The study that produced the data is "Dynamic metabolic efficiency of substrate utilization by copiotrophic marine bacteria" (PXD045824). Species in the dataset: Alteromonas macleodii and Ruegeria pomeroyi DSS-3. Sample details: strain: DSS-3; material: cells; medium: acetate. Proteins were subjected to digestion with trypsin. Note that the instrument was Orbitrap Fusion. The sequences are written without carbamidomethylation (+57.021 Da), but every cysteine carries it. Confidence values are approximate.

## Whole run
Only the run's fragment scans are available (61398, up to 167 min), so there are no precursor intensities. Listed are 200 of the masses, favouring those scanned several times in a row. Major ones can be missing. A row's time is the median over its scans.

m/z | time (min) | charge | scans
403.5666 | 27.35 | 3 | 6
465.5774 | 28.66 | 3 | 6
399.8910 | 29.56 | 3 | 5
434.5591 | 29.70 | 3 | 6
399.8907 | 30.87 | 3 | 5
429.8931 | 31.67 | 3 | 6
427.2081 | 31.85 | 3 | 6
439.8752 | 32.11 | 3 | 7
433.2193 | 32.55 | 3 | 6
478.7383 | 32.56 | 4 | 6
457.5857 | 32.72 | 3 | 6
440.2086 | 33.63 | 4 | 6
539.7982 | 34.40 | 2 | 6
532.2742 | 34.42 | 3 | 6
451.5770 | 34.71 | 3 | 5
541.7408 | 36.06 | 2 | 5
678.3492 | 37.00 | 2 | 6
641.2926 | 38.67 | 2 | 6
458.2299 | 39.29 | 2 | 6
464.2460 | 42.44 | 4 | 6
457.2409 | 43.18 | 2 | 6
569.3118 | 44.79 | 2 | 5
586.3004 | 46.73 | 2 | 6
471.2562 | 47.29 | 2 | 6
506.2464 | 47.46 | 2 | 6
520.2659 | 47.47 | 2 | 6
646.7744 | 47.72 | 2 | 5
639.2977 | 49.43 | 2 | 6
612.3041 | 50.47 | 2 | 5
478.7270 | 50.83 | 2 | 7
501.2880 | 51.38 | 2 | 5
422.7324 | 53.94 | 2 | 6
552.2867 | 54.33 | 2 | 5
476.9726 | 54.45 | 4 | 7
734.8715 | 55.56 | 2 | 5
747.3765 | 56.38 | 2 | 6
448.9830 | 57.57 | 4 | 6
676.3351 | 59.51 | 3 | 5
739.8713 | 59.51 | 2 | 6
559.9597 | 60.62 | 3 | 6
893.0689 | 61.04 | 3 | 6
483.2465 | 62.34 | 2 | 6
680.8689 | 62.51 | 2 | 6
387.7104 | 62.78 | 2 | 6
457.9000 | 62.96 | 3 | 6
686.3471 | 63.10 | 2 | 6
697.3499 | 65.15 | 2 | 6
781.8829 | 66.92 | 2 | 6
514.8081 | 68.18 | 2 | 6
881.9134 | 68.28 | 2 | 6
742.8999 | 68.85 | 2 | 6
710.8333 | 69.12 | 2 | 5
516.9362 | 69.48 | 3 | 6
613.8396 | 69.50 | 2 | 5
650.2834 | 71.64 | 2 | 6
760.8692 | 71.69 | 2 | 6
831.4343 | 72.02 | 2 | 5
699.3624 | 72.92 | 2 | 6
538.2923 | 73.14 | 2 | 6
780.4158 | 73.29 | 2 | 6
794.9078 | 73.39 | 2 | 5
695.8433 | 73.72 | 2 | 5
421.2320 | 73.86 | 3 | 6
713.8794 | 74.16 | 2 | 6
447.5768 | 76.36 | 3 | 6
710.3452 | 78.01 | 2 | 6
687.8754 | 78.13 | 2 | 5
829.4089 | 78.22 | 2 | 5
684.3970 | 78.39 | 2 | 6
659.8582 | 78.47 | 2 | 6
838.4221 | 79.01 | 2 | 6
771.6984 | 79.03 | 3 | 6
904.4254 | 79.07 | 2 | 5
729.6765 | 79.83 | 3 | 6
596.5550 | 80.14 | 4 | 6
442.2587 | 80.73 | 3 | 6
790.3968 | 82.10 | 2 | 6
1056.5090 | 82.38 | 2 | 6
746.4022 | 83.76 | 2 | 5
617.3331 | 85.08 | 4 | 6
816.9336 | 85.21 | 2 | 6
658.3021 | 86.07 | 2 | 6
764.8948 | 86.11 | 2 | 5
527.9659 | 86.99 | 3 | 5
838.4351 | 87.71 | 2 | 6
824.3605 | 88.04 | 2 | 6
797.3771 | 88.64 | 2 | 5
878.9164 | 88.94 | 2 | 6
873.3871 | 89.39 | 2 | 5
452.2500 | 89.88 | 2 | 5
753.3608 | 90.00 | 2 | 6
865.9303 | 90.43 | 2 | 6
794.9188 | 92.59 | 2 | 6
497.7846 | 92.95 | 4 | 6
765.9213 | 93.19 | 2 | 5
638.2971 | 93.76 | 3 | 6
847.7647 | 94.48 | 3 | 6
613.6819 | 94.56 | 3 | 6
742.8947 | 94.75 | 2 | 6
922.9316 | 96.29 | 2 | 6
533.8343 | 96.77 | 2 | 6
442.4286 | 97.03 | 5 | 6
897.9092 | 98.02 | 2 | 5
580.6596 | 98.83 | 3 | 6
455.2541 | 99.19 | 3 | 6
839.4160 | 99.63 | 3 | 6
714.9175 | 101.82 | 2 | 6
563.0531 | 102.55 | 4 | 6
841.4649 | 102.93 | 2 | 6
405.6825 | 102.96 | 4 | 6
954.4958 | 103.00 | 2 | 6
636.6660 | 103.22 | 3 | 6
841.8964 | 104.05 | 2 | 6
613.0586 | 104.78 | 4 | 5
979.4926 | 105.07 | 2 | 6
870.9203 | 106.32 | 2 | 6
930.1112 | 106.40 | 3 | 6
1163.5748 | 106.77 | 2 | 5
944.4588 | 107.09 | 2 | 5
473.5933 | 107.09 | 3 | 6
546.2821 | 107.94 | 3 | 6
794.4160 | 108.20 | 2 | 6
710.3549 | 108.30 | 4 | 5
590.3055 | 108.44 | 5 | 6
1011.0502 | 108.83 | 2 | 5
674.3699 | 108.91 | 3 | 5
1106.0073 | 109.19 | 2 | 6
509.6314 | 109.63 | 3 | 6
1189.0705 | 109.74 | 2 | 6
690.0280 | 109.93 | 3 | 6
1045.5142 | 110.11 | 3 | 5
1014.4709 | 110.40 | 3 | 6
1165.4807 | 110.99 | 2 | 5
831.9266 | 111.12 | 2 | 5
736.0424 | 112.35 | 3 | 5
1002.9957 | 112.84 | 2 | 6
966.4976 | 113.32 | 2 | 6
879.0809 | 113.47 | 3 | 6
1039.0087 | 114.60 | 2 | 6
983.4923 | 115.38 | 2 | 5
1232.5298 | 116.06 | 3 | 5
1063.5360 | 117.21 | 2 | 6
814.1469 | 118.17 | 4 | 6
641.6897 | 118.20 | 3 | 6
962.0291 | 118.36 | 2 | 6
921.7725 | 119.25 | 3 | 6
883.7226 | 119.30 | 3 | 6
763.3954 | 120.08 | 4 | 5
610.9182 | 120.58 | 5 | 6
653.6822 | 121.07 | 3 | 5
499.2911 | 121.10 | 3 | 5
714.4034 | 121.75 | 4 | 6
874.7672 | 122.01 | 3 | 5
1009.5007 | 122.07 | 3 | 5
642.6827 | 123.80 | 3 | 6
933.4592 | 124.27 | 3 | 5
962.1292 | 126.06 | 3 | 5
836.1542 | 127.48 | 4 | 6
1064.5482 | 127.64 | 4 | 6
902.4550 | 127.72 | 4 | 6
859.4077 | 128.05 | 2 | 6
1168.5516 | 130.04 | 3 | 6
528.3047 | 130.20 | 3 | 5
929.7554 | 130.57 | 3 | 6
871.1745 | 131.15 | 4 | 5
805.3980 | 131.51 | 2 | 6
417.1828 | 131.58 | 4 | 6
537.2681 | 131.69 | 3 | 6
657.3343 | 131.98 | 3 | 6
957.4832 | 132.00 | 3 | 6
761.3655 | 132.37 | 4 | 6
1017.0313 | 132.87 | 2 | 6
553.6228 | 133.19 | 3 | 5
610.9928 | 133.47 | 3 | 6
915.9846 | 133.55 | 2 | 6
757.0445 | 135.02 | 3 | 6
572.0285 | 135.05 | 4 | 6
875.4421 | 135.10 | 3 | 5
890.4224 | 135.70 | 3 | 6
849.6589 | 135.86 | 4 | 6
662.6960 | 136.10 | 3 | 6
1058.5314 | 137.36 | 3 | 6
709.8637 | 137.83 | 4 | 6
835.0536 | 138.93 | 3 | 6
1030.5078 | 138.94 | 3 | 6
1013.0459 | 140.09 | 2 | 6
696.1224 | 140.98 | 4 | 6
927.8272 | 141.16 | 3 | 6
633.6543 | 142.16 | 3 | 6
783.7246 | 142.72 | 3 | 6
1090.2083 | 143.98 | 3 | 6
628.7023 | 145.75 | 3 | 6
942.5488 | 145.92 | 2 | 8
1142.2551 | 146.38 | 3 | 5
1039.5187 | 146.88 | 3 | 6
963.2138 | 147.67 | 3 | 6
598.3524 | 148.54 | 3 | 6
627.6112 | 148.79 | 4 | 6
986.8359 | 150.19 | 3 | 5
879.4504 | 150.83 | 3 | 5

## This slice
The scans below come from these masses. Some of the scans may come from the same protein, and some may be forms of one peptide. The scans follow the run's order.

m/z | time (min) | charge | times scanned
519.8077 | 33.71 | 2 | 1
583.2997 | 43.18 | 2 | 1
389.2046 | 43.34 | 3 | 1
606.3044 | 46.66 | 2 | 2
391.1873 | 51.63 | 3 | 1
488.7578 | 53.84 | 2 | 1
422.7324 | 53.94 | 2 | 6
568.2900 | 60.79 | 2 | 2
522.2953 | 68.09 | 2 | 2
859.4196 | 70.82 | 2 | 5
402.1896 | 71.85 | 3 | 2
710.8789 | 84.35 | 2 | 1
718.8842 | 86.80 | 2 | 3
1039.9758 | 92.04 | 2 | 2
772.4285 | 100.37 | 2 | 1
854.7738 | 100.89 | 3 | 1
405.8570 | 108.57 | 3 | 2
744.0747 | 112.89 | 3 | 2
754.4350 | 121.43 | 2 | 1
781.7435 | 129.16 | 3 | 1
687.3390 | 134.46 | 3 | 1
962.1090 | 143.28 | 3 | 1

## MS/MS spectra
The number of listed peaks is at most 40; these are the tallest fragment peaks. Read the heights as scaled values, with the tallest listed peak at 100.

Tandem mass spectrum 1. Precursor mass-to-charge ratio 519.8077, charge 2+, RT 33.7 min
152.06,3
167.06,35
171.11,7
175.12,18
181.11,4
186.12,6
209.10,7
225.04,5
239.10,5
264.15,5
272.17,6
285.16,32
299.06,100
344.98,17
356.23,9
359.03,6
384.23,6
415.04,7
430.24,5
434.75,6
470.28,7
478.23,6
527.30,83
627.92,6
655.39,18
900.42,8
Potential peptides:
1. VANVKPPASR (prob. 99%)
Fragment annotation: 175.12 (y1) | 430.24 (y4) | 527.30 (y5) | 264.15 (y5(2+)) | 655.39 (y6) | 434.75 (y8(2+)) | 470.28 (y9(2+)) | 171.11 (b2) | 285.16 (b3) | 384.23 (b4) | 356.23 (a4)

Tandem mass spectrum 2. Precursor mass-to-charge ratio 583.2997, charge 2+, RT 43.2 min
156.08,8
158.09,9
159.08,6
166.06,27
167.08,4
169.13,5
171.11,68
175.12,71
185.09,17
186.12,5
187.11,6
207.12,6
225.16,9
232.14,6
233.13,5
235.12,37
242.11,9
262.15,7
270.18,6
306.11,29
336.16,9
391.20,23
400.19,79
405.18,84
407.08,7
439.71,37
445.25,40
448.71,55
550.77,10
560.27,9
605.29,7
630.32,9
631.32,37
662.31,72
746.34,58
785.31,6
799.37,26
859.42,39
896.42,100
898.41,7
Potential peptides:
1. AVVPHGVDTDR (prob. 99%)
Fragment annotation: 175.12 (y1) | 391.20 (y3) | 605.29 (y5) | 662.31 (y6) | 799.37 (y7) | 400.19 (y7(2+)) | 896.42 (y8) | 448.71 (y8(2+)) | 171.11 (b2) | 270.18 (b3) | 158.09 (y1-17) | 439.71 (y8-18(2+)) | 207.12 (PH-28 internal) | 235.12 (PH internal)
Probable co-eluting peptide: TGM(+15.99)LDADGNVR, charge 2, m/z 582.77; its peaks: 159.08 (b2) | 306.11 (b3) | 445.25 (y4) | 631.32 (y6) | 746.34 (y7)

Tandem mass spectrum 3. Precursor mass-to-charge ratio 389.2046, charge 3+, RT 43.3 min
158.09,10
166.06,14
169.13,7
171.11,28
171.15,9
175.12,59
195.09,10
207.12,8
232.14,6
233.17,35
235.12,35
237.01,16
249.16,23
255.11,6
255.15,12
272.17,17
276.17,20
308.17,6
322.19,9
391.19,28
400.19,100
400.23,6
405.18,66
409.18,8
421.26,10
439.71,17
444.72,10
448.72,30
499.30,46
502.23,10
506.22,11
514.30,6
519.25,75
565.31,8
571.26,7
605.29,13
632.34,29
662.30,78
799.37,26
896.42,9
The same neutral mass as scan 2, in a different charge state and at about the same time. Recurring here: that scan's b2, y1, y3, y5, y7, y7(2+), y8 and y8(2+).
Potential peptides:
1. AVVPHGVDTDR (prob. 99%)
Fragment annotation: 175.12 (y1) | 391.19 (y3) | 506.22 (y4) | 605.29 (y5) | 799.37 (y7) | 400.19 (y7(2+)) | 896.42 (y8) | 448.72 (y8(2+)) | 171.11 (b2) | 158.09 (y1-17) | 439.71 (y8-18(2+)) | 195.09 (HG internal) | 207.12 (PH-28 internal) | 235.12 (PH internal) | 409.18 (HGVD internal)

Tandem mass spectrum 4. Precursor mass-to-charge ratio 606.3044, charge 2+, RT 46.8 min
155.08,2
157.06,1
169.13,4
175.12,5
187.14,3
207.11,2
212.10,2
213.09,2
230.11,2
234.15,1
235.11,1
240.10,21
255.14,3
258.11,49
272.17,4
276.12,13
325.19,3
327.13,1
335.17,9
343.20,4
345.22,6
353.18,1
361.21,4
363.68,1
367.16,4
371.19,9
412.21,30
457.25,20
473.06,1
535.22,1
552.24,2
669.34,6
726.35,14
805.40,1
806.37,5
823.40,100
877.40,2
Potential peptides:
1. SSTIPGPDGQPR (prob. 99%)
Fragment annotation: 175.12 (y1) | 272.17 (y2) | 457.25 (y4) | 669.34 (y6) | 335.17 (y6(2+)) | 726.35 (y7) | 363.68 (y7(2+)) | 823.40 (y8) | 412.21 (y8(2+)) | 276.12 (b3) | 255.14 (y2-17) | 806.37 (y8-17) | 157.06 (b2-18) | 258.11 (b3-18) | 371.19 (b4-18) | 155.08 (PG internal) | 213.09 (PD internal) | 327.13 (GPDG internal) | 367.16 (PGPD internal) | 552.24 (PGPDGQ internal)

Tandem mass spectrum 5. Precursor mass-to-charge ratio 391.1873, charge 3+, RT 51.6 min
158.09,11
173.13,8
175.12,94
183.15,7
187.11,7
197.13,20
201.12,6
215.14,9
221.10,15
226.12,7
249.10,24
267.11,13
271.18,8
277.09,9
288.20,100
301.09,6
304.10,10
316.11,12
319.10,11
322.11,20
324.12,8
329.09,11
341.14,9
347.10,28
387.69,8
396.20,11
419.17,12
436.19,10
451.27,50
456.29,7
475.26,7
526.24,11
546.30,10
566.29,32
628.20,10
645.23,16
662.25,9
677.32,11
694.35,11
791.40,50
Potential peptides:
1. NEHPQDYLR (prob. 99%)
Fragment annotation: 175.12 (y1) | 288.20 (y2) | 451.27 (y3) | 566.29 (y4) | 694.35 (y5) | 791.40 (y6) | 396.20 (y6(2+)) | 158.09 (y1-17) | 271.18 (y2-17) | 677.32 (y5-17) | 387.69 (y6-17(2+)) | 226.12 (PQ internal) | 249.10 (EH-18 internal) | 267.11 (EH internal) | 341.14 (PQD internal)

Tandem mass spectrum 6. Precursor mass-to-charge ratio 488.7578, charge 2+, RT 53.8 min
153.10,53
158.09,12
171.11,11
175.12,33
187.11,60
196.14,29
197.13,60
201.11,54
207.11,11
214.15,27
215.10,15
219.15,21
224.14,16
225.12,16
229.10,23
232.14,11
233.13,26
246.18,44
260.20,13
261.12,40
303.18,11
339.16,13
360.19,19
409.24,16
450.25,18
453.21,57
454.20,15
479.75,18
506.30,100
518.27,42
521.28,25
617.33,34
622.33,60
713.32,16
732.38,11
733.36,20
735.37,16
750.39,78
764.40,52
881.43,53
Potential peptides:
1. QLNDPYVK (prob. 98%)
Fragment annotation: 246.18 (y2) | 409.24 (y3) | 506.30 (y4) | 735.37 (y6) | 224.14 (b2-18) | 225.12 (b2-17) | 339.16 (b3-17) | 453.21 (b4-18) | 713.32 (b6-18) | 214.15 (a2) | 479.75 (p-18(2+)) | 360.19 (PYV internal)

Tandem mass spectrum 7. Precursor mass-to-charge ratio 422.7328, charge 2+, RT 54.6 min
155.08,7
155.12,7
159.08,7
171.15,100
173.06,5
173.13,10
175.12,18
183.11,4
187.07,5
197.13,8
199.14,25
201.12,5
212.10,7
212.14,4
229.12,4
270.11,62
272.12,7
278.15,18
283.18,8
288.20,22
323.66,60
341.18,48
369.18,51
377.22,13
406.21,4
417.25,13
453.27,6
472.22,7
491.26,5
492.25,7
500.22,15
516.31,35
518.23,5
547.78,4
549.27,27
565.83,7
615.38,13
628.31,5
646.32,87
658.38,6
Potential peptides:
1. VVPGDVMK (prob. 99%)
Fragment annotation: 278.15 (y2) | 377.22 (y3) | 492.25 (y4) | 549.27 (y5) | 646.32 (y6) | 323.66 (y6(2+)) | 199.14 (b2) | 628.31 (y6-18) | 171.15 (a2) | 155.08 (PG internal) | 173.06 (GD internal) | 197.13 (VP internal) | 270.11 (PGD internal) | 272.12 (GDV internal) | 369.18 (VPGD internal) | 500.22 (PGDVM internal)

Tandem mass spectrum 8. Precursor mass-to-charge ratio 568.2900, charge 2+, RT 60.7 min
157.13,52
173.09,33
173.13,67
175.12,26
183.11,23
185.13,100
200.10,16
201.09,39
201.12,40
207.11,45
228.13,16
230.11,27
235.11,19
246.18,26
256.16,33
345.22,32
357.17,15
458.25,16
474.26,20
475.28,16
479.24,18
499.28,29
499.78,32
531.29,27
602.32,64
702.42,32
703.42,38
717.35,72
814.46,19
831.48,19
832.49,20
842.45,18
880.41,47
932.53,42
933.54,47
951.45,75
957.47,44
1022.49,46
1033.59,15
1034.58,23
Potential peptides:
1. IAAYDAADVAR (prob. 99%)
Fragment annotation: 175.12 (y1) | 531.29 (y5) | 602.32 (y6) | 717.35 (y7) | 880.41 (y8) | 951.45 (y9) | 1022.49 (y10) | 185.13 (b2) | 256.16 (b3) | 157.13 (a2) | 207.11 (AY-28 internal) | 235.11 (AY internal) | 357.17 (AADV internal)

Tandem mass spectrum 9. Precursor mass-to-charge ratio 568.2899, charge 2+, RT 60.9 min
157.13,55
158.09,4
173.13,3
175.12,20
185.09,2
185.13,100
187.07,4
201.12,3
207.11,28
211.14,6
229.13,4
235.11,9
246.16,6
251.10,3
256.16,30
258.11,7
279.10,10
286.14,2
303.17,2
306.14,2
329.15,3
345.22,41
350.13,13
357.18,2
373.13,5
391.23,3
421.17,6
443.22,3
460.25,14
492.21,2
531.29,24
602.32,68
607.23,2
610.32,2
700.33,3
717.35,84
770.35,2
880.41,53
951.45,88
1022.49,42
The same precursor as scan 8 and at about the same time. Shared peaks include that scan's b3, y1, y5, y6, y7, y8, y9 and y10.
Potential peptides:
1. IAAYDAADVAR (prob. 99%)
Fragment annotation: 175.12 (y1) | 246.16 (y2) | 345.22 (y3) | 460.25 (y4) | 531.29 (y5) | 602.32 (y6) | 717.35 (y7) | 880.41 (y8) | 951.45 (y9) | 1022.49 (y10) | 185.13 (b2) | 256.16 (b3) | 158.09 (y1-17) | 229.13 (y2-17) | 443.22 (y4-17) | 700.33 (y7-17) | 157.13 (a2) | 187.07 (DA internal) | 207.11 (AY-28 internal) | 235.11 (AY internal) | 251.10 (YD-28 internal) | 258.11 (DAA internal) | 279.10 (YD internal) | 286.14 (ADV internal) | 306.14 (AAY internal) | 350.13 (AYD internal) | 357.18 (AADV internal) | 373.13 (DAAD internal) | 421.17 (AAYD internal)

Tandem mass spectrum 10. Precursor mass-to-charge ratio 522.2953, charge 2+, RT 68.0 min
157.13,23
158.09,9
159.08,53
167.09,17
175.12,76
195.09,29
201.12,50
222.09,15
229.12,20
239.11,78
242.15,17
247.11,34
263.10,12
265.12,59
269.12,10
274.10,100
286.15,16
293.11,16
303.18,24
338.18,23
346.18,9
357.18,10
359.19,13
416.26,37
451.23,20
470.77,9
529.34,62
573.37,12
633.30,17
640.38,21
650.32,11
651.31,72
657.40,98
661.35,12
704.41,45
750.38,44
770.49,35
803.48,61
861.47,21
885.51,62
Potential peptides:
1. SADIQLIQR (prob. 99%)
Fragment annotation: 175.12 (y1) | 303.18 (y2) | 416.26 (y3) | 529.34 (y4) | 657.40 (y5) | 770.49 (y6) | 885.51 (y7) | 159.08 (b2) | 274.10 (b3) | 158.09 (y1-17) | 286.15 (y2-17) | 640.38 (y5-17) | 201.12 (DI-28 internal) | 229.12 (DI internal) | 242.15 (IQ internal) | 357.18 (DIQ internal)
Probable co-eluting peptide: THVMTLLAR, charge 2, m/z 521.30; its peaks: 239.11 (b2) | 338.18 (b3) | 573.37 (y5) | 704.41 (y6) | 803.48 (y7)

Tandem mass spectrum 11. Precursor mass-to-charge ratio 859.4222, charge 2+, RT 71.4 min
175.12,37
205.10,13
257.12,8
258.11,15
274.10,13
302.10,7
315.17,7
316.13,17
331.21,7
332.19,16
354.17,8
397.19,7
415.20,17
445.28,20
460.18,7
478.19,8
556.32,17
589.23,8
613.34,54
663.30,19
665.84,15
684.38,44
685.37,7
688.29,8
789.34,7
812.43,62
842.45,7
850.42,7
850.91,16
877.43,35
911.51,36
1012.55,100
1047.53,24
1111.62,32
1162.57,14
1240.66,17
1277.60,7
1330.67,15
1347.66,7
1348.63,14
Potential peptides:
1. FGTGDEVTVQAGPQGVR (prob. 90%)
Fragment annotation: 175.12 (y1) | 331.21 (y3) | 556.32 (y5) | 613.34 (y6) | 684.38 (y7) | 812.43 (y8) | 911.51 (y9) | 1012.55 (y10) | 1111.62 (y11) | 1240.66 (y12) | 205.10 (b2) | 478.19 (b5) | 460.18 (b5-18) | 589.23 (b6-18) | 688.29 (b7-18) | 789.34 (b8-18) | 850.42 (p-18(2+)) | 850.91 (p-17(2+)) | 257.12 (QAG internal) | 274.10 (TGD internal) | 302.10 (GDE internal)

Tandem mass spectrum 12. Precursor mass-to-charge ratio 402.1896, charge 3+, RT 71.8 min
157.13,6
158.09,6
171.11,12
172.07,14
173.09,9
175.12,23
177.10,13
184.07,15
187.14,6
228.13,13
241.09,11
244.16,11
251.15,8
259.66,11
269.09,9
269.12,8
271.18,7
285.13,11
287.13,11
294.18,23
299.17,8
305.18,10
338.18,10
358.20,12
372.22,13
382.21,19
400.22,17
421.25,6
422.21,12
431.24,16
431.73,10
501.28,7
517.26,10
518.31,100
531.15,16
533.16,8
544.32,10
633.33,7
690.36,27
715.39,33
Potential peptides:
1. DPSLSEYHTR (prob. 30%)
2. LSDDPQNPYR (prob. 10%)
3. other (prob. 60%)
Fragment annotation for the leading candidate: 175.12 (y1) | 158.09 (y1-17)

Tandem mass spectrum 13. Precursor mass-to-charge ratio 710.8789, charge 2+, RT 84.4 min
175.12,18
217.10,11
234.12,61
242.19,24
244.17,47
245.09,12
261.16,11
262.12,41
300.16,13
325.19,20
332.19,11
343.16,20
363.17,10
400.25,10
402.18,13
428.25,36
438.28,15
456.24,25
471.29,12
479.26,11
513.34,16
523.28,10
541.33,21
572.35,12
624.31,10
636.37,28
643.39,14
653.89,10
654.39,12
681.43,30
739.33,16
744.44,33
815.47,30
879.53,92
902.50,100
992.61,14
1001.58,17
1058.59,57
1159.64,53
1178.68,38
Potential peptides:
1. NFTGVSATAANVIR (prob. 99%)
Fragment annotation: 175.12 (y1) | 572.35 (y5) | 643.39 (y6) | 744.44 (y7) | 815.47 (y8) | 902.50 (y9) | 1001.58 (y10) | 1058.59 (y11) | 1159.64 (y12) | 262.12 (b2) | 363.17 (b3) | 245.09 (b2-17) | 402.18 (b4-18) | 234.12 (a2)
Probable co-eluting peptide: LKGEIPTPINLPK, charge 2, m/z 710.43; its peaks: 242.19 (b2) | 244.17 (y2) | 428.25 (b4) | 471.29 (y4) | 541.33 (b5) | 681.43 (y6) | 879.53 (y8) | 992.61 (y9) | 1178.68 (y11)

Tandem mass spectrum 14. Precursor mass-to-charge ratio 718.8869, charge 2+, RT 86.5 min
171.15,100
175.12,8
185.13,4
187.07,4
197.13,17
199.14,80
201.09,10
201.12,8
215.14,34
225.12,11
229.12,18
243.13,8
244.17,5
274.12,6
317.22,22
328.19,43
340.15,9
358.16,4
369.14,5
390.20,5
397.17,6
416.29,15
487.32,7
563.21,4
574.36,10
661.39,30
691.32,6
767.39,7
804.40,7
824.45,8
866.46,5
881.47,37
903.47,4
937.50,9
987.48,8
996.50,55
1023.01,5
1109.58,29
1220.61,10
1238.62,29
Potential peptides:
1. VVEIDGYSSAVGIK (prob. 99%)
Fragment annotation: 317.22 (y3) | 416.29 (y4) | 487.32 (y5) | 574.36 (y6) | 661.39 (y7) | 824.45 (y8) | 881.47 (y9) | 996.50 (y10) | 1109.58 (y11) | 1238.62 (y12) | 199.14 (b2) | 328.19 (b3) | 1220.61 (y12-18) | 171.15 (a2) | 201.12 (VE-28 internal) | 215.14 (EI-28 internal) | 225.12 (EI-18 internal) | 229.12 (VE internal) | 243.13 (EI internal) | 340.15 (EID-18 internal) | 358.16 (EID internal)

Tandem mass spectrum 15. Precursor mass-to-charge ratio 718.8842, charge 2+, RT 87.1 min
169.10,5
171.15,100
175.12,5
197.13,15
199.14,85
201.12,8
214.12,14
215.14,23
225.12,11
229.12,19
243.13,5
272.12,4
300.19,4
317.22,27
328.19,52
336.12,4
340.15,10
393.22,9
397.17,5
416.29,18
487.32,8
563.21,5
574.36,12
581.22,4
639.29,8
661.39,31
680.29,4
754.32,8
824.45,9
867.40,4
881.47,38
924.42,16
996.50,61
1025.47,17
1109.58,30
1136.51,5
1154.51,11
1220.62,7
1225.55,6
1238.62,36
The same precursor as scan 14. Shared peaks include that scan's y5, y6, y7, y8, y9, y10, y11 and y12.
Potential peptides:
1. VVEIDGYSSAVGIK (prob. 99%)
Fragment annotation: 317.22 (y3) | 416.29 (y4) | 487.32 (y5) | 574.36 (y6) | 661.39 (y7) | 824.45 (y8) | 881.47 (y9) | 996.50 (y10) | 1109.58 (y11) | 1238.62 (y12) | 199.14 (b2) | 328.19 (b3) | 1220.62 (y12-18) | 171.15 (a2) | 300.19 (a3) | 201.12 (VE-28 internal) | 215.14 (EI-28 internal) | 225.12 (EI-18 internal) | 229.12 (VE internal) | 243.13 (EI internal) | 336.12 (DGY internal)

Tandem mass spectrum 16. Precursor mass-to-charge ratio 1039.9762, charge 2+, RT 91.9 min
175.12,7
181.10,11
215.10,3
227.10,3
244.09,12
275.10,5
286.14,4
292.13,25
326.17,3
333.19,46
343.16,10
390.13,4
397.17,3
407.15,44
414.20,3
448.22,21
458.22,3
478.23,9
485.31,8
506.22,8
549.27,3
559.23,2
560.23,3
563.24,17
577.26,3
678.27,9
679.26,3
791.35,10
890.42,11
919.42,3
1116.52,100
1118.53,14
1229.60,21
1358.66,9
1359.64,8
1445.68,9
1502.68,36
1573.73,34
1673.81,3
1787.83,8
Potential peptides:
1. YQDVAGSEIPEVIDDDGTR (prob. 99%)
Fragment annotation: 175.12 (y1) | 333.19 (y3) | 448.22 (y4) | 563.24 (y5) | 678.27 (y6) | 791.35 (y7) | 890.42 (y8) | 1116.52 (y10) | 1229.60 (y11) | 1445.68 (y13) | 1502.68 (y14) | 1573.73 (y15) | 1787.83 (y17) | 292.13 (b2) | 407.15 (b3) | 506.22 (b4) | 577.26 (b5) | 275.10 (b2-17) | 390.13 (b3-17) | 560.23 (b5-17) | 478.23 (a4) | 549.27 (a5) | 215.10 (DV internal) | 227.10 (PE internal) | 244.09 (QD internal) | 286.14 (DVA internal) | 326.17 (PEV internal) | 343.16 (QDV internal) | 414.20 (QDVA internal)

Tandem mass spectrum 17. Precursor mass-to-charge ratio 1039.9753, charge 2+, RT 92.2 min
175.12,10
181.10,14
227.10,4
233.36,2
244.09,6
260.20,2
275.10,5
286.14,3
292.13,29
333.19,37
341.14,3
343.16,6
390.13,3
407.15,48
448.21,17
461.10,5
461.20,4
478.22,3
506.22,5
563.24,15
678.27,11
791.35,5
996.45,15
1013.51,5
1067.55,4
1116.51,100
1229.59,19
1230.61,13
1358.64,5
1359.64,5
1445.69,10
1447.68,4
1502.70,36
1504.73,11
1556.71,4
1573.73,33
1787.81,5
Same precursor as scan 16 and at about the same time. Recurring here: scan 16's y6, y7, y10, y11, y13, y14, y15 and y17.
Potential peptides:
1. YQDVAGSEIPEVIDDDGTR (prob. 99%)
Fragment annotation: 175.12 (y1) | 333.19 (y3) | 448.21 (y4) | 563.24 (y5) | 678.27 (y6) | 791.35 (y7) | 1116.51 (y10) | 1229.59 (y11) | 1358.64 (y12) | 1445.69 (y13) | 1502.70 (y14) | 1573.73 (y15) | 1787.81 (y17) | 292.13 (b2) | 407.15 (b3) | 506.22 (b4) | 1556.71 (y15-17) | 275.10 (b2-17) | 390.13 (b3-17) | 227.10 (PE internal) | 244.09 (QD internal) | 286.14 (DVA internal) | 343.16 (QDV internal) | 1359.64 (y12 M+1)

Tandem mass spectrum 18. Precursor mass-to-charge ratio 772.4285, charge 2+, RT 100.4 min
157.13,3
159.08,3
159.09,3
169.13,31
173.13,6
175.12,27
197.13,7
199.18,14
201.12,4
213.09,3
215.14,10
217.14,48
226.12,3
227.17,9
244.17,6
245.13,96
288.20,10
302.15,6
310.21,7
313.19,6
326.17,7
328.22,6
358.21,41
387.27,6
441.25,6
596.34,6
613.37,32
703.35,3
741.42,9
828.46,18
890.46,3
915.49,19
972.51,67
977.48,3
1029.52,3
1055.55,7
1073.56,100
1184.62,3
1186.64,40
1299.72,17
Potential peptides:
1. LMLLTGSSQPEVLR (prob. 99%)
Fragment annotation: 175.12 (y1) | 288.20 (y2) | 387.27 (y3) | 613.37 (y5) | 741.42 (y6) | 828.46 (y7) | 915.49 (y8) | 972.51 (y9) | 1073.56 (y10) | 1186.64 (y11) | 1299.72 (y12) | 245.13 (b2) | 358.21 (b3) | 596.34 (y5-17) | 1055.55 (y10-18) | 217.14 (a2) | 159.08 (TG internal) | 197.13 (LT-18 internal) | 199.18 (LL-28 internal) | 215.14 (LT internal) | 226.12 (QP internal) | 227.17 (LL internal) | 310.21 (LLT-18 internal) | 326.17 (PEV internal) | 328.22 (LLT internal)

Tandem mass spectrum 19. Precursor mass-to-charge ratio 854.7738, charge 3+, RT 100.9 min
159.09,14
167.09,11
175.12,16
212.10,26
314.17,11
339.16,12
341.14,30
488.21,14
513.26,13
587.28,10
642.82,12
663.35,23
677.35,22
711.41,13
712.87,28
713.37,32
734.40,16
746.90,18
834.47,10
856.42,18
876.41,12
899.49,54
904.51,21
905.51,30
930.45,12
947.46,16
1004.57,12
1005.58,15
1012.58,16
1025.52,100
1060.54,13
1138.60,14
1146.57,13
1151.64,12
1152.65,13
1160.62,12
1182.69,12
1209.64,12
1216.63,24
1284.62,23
Potential peptides:
1. (-17.03)-QQVATHDLALVGHALPGCPAPISAR (prob. 90%)
Fragment annotation: 175.12 (y1) | 711.41 (y7) | 1025.52 (y10) | 513.26 (y10(2+)) | 1138.60 (y11) | 1209.64 (y12) | 339.16 (b3) | 876.41 (b8) | 947.46 (b9) | 1060.54 (b10) | 1216.63 (b12) | 677.35 (b13(2+)) | 712.87 (b14(2+)) | 212.10 (a2) | 713.37 (b14(2+) M+1)

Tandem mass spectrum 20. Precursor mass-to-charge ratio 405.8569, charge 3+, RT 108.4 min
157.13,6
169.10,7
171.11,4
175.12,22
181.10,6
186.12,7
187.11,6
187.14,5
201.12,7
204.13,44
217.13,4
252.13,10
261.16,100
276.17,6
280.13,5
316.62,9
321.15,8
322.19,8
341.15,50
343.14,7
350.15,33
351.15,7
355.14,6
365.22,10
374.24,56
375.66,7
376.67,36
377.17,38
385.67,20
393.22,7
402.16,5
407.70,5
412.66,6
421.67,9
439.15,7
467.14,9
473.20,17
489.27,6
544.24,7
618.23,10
Potential peptides: unidentified

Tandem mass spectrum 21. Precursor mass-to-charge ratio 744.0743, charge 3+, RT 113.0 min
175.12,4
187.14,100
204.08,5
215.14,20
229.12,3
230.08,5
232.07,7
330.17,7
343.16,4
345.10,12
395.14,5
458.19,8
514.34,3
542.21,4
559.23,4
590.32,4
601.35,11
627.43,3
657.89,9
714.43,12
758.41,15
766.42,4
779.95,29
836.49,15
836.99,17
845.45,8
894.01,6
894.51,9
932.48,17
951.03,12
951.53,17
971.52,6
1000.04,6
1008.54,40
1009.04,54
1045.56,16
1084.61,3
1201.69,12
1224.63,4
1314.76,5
Potential peptides: no peptide assigned

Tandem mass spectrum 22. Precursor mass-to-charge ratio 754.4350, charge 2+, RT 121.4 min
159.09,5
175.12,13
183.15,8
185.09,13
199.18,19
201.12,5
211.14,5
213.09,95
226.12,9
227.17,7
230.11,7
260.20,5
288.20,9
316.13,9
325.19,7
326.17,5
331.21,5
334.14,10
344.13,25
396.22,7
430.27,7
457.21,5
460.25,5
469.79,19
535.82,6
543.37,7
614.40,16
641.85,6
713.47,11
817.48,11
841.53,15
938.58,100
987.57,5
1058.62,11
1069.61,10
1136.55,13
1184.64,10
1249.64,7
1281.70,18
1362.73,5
Potential peptides:
1. LLPDMPGAVALVVGR (prob. 99%)
Fragment annotation: 175.12 (y1) | 331.21 (y3) | 430.27 (y4) | 614.40 (y6) | 713.47 (y7) | 841.53 (y9) | 938.58 (y10) | 469.79 (y10(2+)) | 1069.61 (y11) | 1184.64 (y12) | 1281.70 (y13) | 227.17 (b2) | 199.18 (a2) | 183.15 (LP-28 internal) | 185.09 (PD-28 internal) | 211.14 (LP internal) | 213.09 (PD internal) | 226.12 (PGA internal) | 325.19 (PGAV internal) | 326.17 (LPD internal) | 344.13 (PDM internal) | 396.22 (PGAVA internal) | 457.21 (LPDM internal)

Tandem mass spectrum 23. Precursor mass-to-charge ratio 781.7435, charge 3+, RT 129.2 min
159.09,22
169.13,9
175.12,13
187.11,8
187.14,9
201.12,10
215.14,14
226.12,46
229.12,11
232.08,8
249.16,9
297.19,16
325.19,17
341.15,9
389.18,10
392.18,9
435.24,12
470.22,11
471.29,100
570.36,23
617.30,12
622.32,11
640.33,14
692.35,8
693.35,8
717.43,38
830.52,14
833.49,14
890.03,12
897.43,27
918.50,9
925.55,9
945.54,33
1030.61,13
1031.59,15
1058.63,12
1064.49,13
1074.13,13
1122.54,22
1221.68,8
Potential peptides:
1. TGPVDGIAADPQYLDIFVPAGVK (prob. 90%)
Fragment annotation: 471.29 (y5) | 570.36 (y6) | 717.43 (y7) | 830.52 (y8) | 945.54 (y9) | 1058.63 (y10) | 1221.68 (y11) | 470.22 (b5) | 640.33 (b7) | 897.43 (b10) | 1122.54 (b12) | 622.32 (b7-18) | 693.35 (b8-18) | 201.12 (LD-28 internal) | 226.12 (PQ internal) | 229.12 (LD internal) | 325.19 (VPAG internal) | 341.15 (DPQ internal) | 389.18 (PQY internal) | 392.18 (YLD internal) | 617.30 (PQYLD internal)

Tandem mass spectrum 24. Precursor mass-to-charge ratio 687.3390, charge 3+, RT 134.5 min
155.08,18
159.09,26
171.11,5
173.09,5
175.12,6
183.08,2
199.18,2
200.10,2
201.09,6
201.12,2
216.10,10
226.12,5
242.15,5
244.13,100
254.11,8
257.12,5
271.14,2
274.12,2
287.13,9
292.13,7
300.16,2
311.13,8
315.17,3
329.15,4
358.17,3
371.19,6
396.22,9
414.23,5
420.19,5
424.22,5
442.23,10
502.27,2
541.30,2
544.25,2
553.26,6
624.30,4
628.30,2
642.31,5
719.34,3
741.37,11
Potential peptides:
1. EAAGIEAVYQQLWSQAAPGA (prob. 90%)
Fragment annotation: 244.13 (y3) | 315.17 (y4) | 201.09 (b2) | 329.15 (b4) | 442.23 (b5) | 642.31 (b7) | 741.37 (b8) | 226.12 (y3-18) | 183.08 (b2-18) | 254.11 (b3-18) | 311.13 (b4-18) | 424.22 (b5-18) | 553.26 (b6-18) | 624.30 (b7-18) | 173.09 (a2) | 414.23 (a5) | 155.08 (PG internal) | 171.11 (GI internal) | 200.10 (QA internal) | 216.10 (SQ internal) | 242.15 (QL internal) | 257.12 (QQ internal) | 274.12 (WS internal) | 287.13 (SQA internal) | 292.13 (YQ internal) | 300.16 (GIE internal) | 358.17 (SQAA internal) | 371.19 (AGIE internal) | 420.19 (YQQ internal) | 159.09 (imm W)

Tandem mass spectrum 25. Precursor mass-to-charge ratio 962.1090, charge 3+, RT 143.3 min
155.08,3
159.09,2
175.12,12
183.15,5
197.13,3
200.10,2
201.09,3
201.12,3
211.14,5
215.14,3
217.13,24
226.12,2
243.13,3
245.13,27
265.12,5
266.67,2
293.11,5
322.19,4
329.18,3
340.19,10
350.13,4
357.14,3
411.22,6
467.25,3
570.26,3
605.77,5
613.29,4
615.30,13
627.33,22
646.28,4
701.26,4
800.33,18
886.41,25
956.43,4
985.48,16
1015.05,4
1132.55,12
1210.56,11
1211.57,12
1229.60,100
Potential peptides:
1. YEGYGMVPLEAMASGVPFVGSDTGFFR (prob. 90%)
Fragment annotation: 175.12 (y1) | 322.19 (y2) | 627.33 (y5) | 886.41 (y8) | 985.48 (y9) | 1132.55 (y10) | 1229.60 (y11) | 615.30 (y11(2+)) | 293.11 (b2) | 350.13 (b3) | 701.26 (b6) | 800.33 (b7) | 1210.56 (b11) | 1211.57 (y11-18) | 265.12 (a2) | 183.15 (PL-28 internal) | 197.13 (VP internal) | 201.09 (EA internal) | 211.14 (PL internal) | 215.14 (LE-28 internal) | 217.13 (PF-28 internal) | 243.13 (LE internal) | 245.13 (PF internal) | 340.19 (PLE internal) | 411.22 (PLEA internal)

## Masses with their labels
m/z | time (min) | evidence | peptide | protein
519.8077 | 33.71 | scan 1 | VANVKPPASR | rlmE
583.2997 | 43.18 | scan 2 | AVVPHGVDTDR | lpcC
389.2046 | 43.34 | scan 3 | AVVPHGVDTDR | lpcC
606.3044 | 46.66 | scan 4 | SSTIPGPDGQPR | tag
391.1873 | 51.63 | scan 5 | NEHPQDYLR | Pirin domain protein (Q5LSN0)
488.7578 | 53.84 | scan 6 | QLNDPYVK | rlmE
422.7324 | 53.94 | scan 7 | VVPGDVMK | fabZ
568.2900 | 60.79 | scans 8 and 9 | IAAYDAADVAR | tag
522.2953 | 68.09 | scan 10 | SADIQLIQR | fabZ
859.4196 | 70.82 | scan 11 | FGTGDEVTVQAGPQGVR | Pirin domain protein (Q5LSN0)
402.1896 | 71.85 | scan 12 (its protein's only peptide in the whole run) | DPSLSEYHTR (only a guess) | Response regulator (A0AB36G1D5), if the peptide is right (rests on one peptide)
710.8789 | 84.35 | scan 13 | NFTGVSATAANVIR | lpcC
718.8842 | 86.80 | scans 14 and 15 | VVEIDGYSSAVGIK | fabZ
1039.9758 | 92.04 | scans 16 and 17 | YQDVAGSEIPEVIDDDGTR | Pirin domain protein (Q5LSN0)
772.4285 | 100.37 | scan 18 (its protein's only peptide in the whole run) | LMLLTGSSQPEVLR | Acetyltransferase, GNAT family (Q5LQ74) (rests on one peptide)
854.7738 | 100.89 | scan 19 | (-17.03)-QQVATHDLALVGHALPGCPAPISAR | lpcC
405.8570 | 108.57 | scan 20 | unlabelled | -
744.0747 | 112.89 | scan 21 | unlabelled | -
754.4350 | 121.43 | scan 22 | LLPDMPGAVALVVGR | lpcC
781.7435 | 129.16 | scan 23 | TGPVDGIAADPQYLDIFVPAGVK | Pirin domain protein (Q5LSN0)
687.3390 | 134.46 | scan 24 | EAAGIEAVYQQLWSQAAPGA | lpcC
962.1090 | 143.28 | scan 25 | YEGYGMVPLEAMASGVPFVGSDTGFFR | lpcC

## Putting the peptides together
- Scans 1 and 6: 2 peptides of Ribosomal RNA large subunit methyltransferase E (rlmE, Q5LSB0). These scans cover residues 34-41 and 209-218 of its 233 residues.
- Scans 2, 3, 13, 19, 22, 24 and 25: 6 peptides of Lipopolysaccharide core biosynthesis mannosyltransferase (lpcC, Q5LPP7). These scans cover residues 12-50, 132-142, 186-200, 252-278 and 332-351 of its 351 residues.
- Scans 4, 8 and 9: 2 peptides of DNA-3-methyladenine glycosylase I (tag, Q5LS69). These scans cover residues 2-13 and 78-88 of its 202 residues.
- Scans 5, 11, 16, 17 and 23: 4 peptides of Pirin domain protein (SPO1737, Q5LSN0). These scans cover residues 46-54, 135-153, 165-187 and 243-259 of its 303 residues.
- Scans 7, 10, 14 and 15: 3 peptides of 3-hydroxyacyl-[acyl-carrier-protein] dehydratase FabZ (fabZ, Q5LSU4). These scans cover residues 7-15, 29-42 and 105-112 of its 157 residues.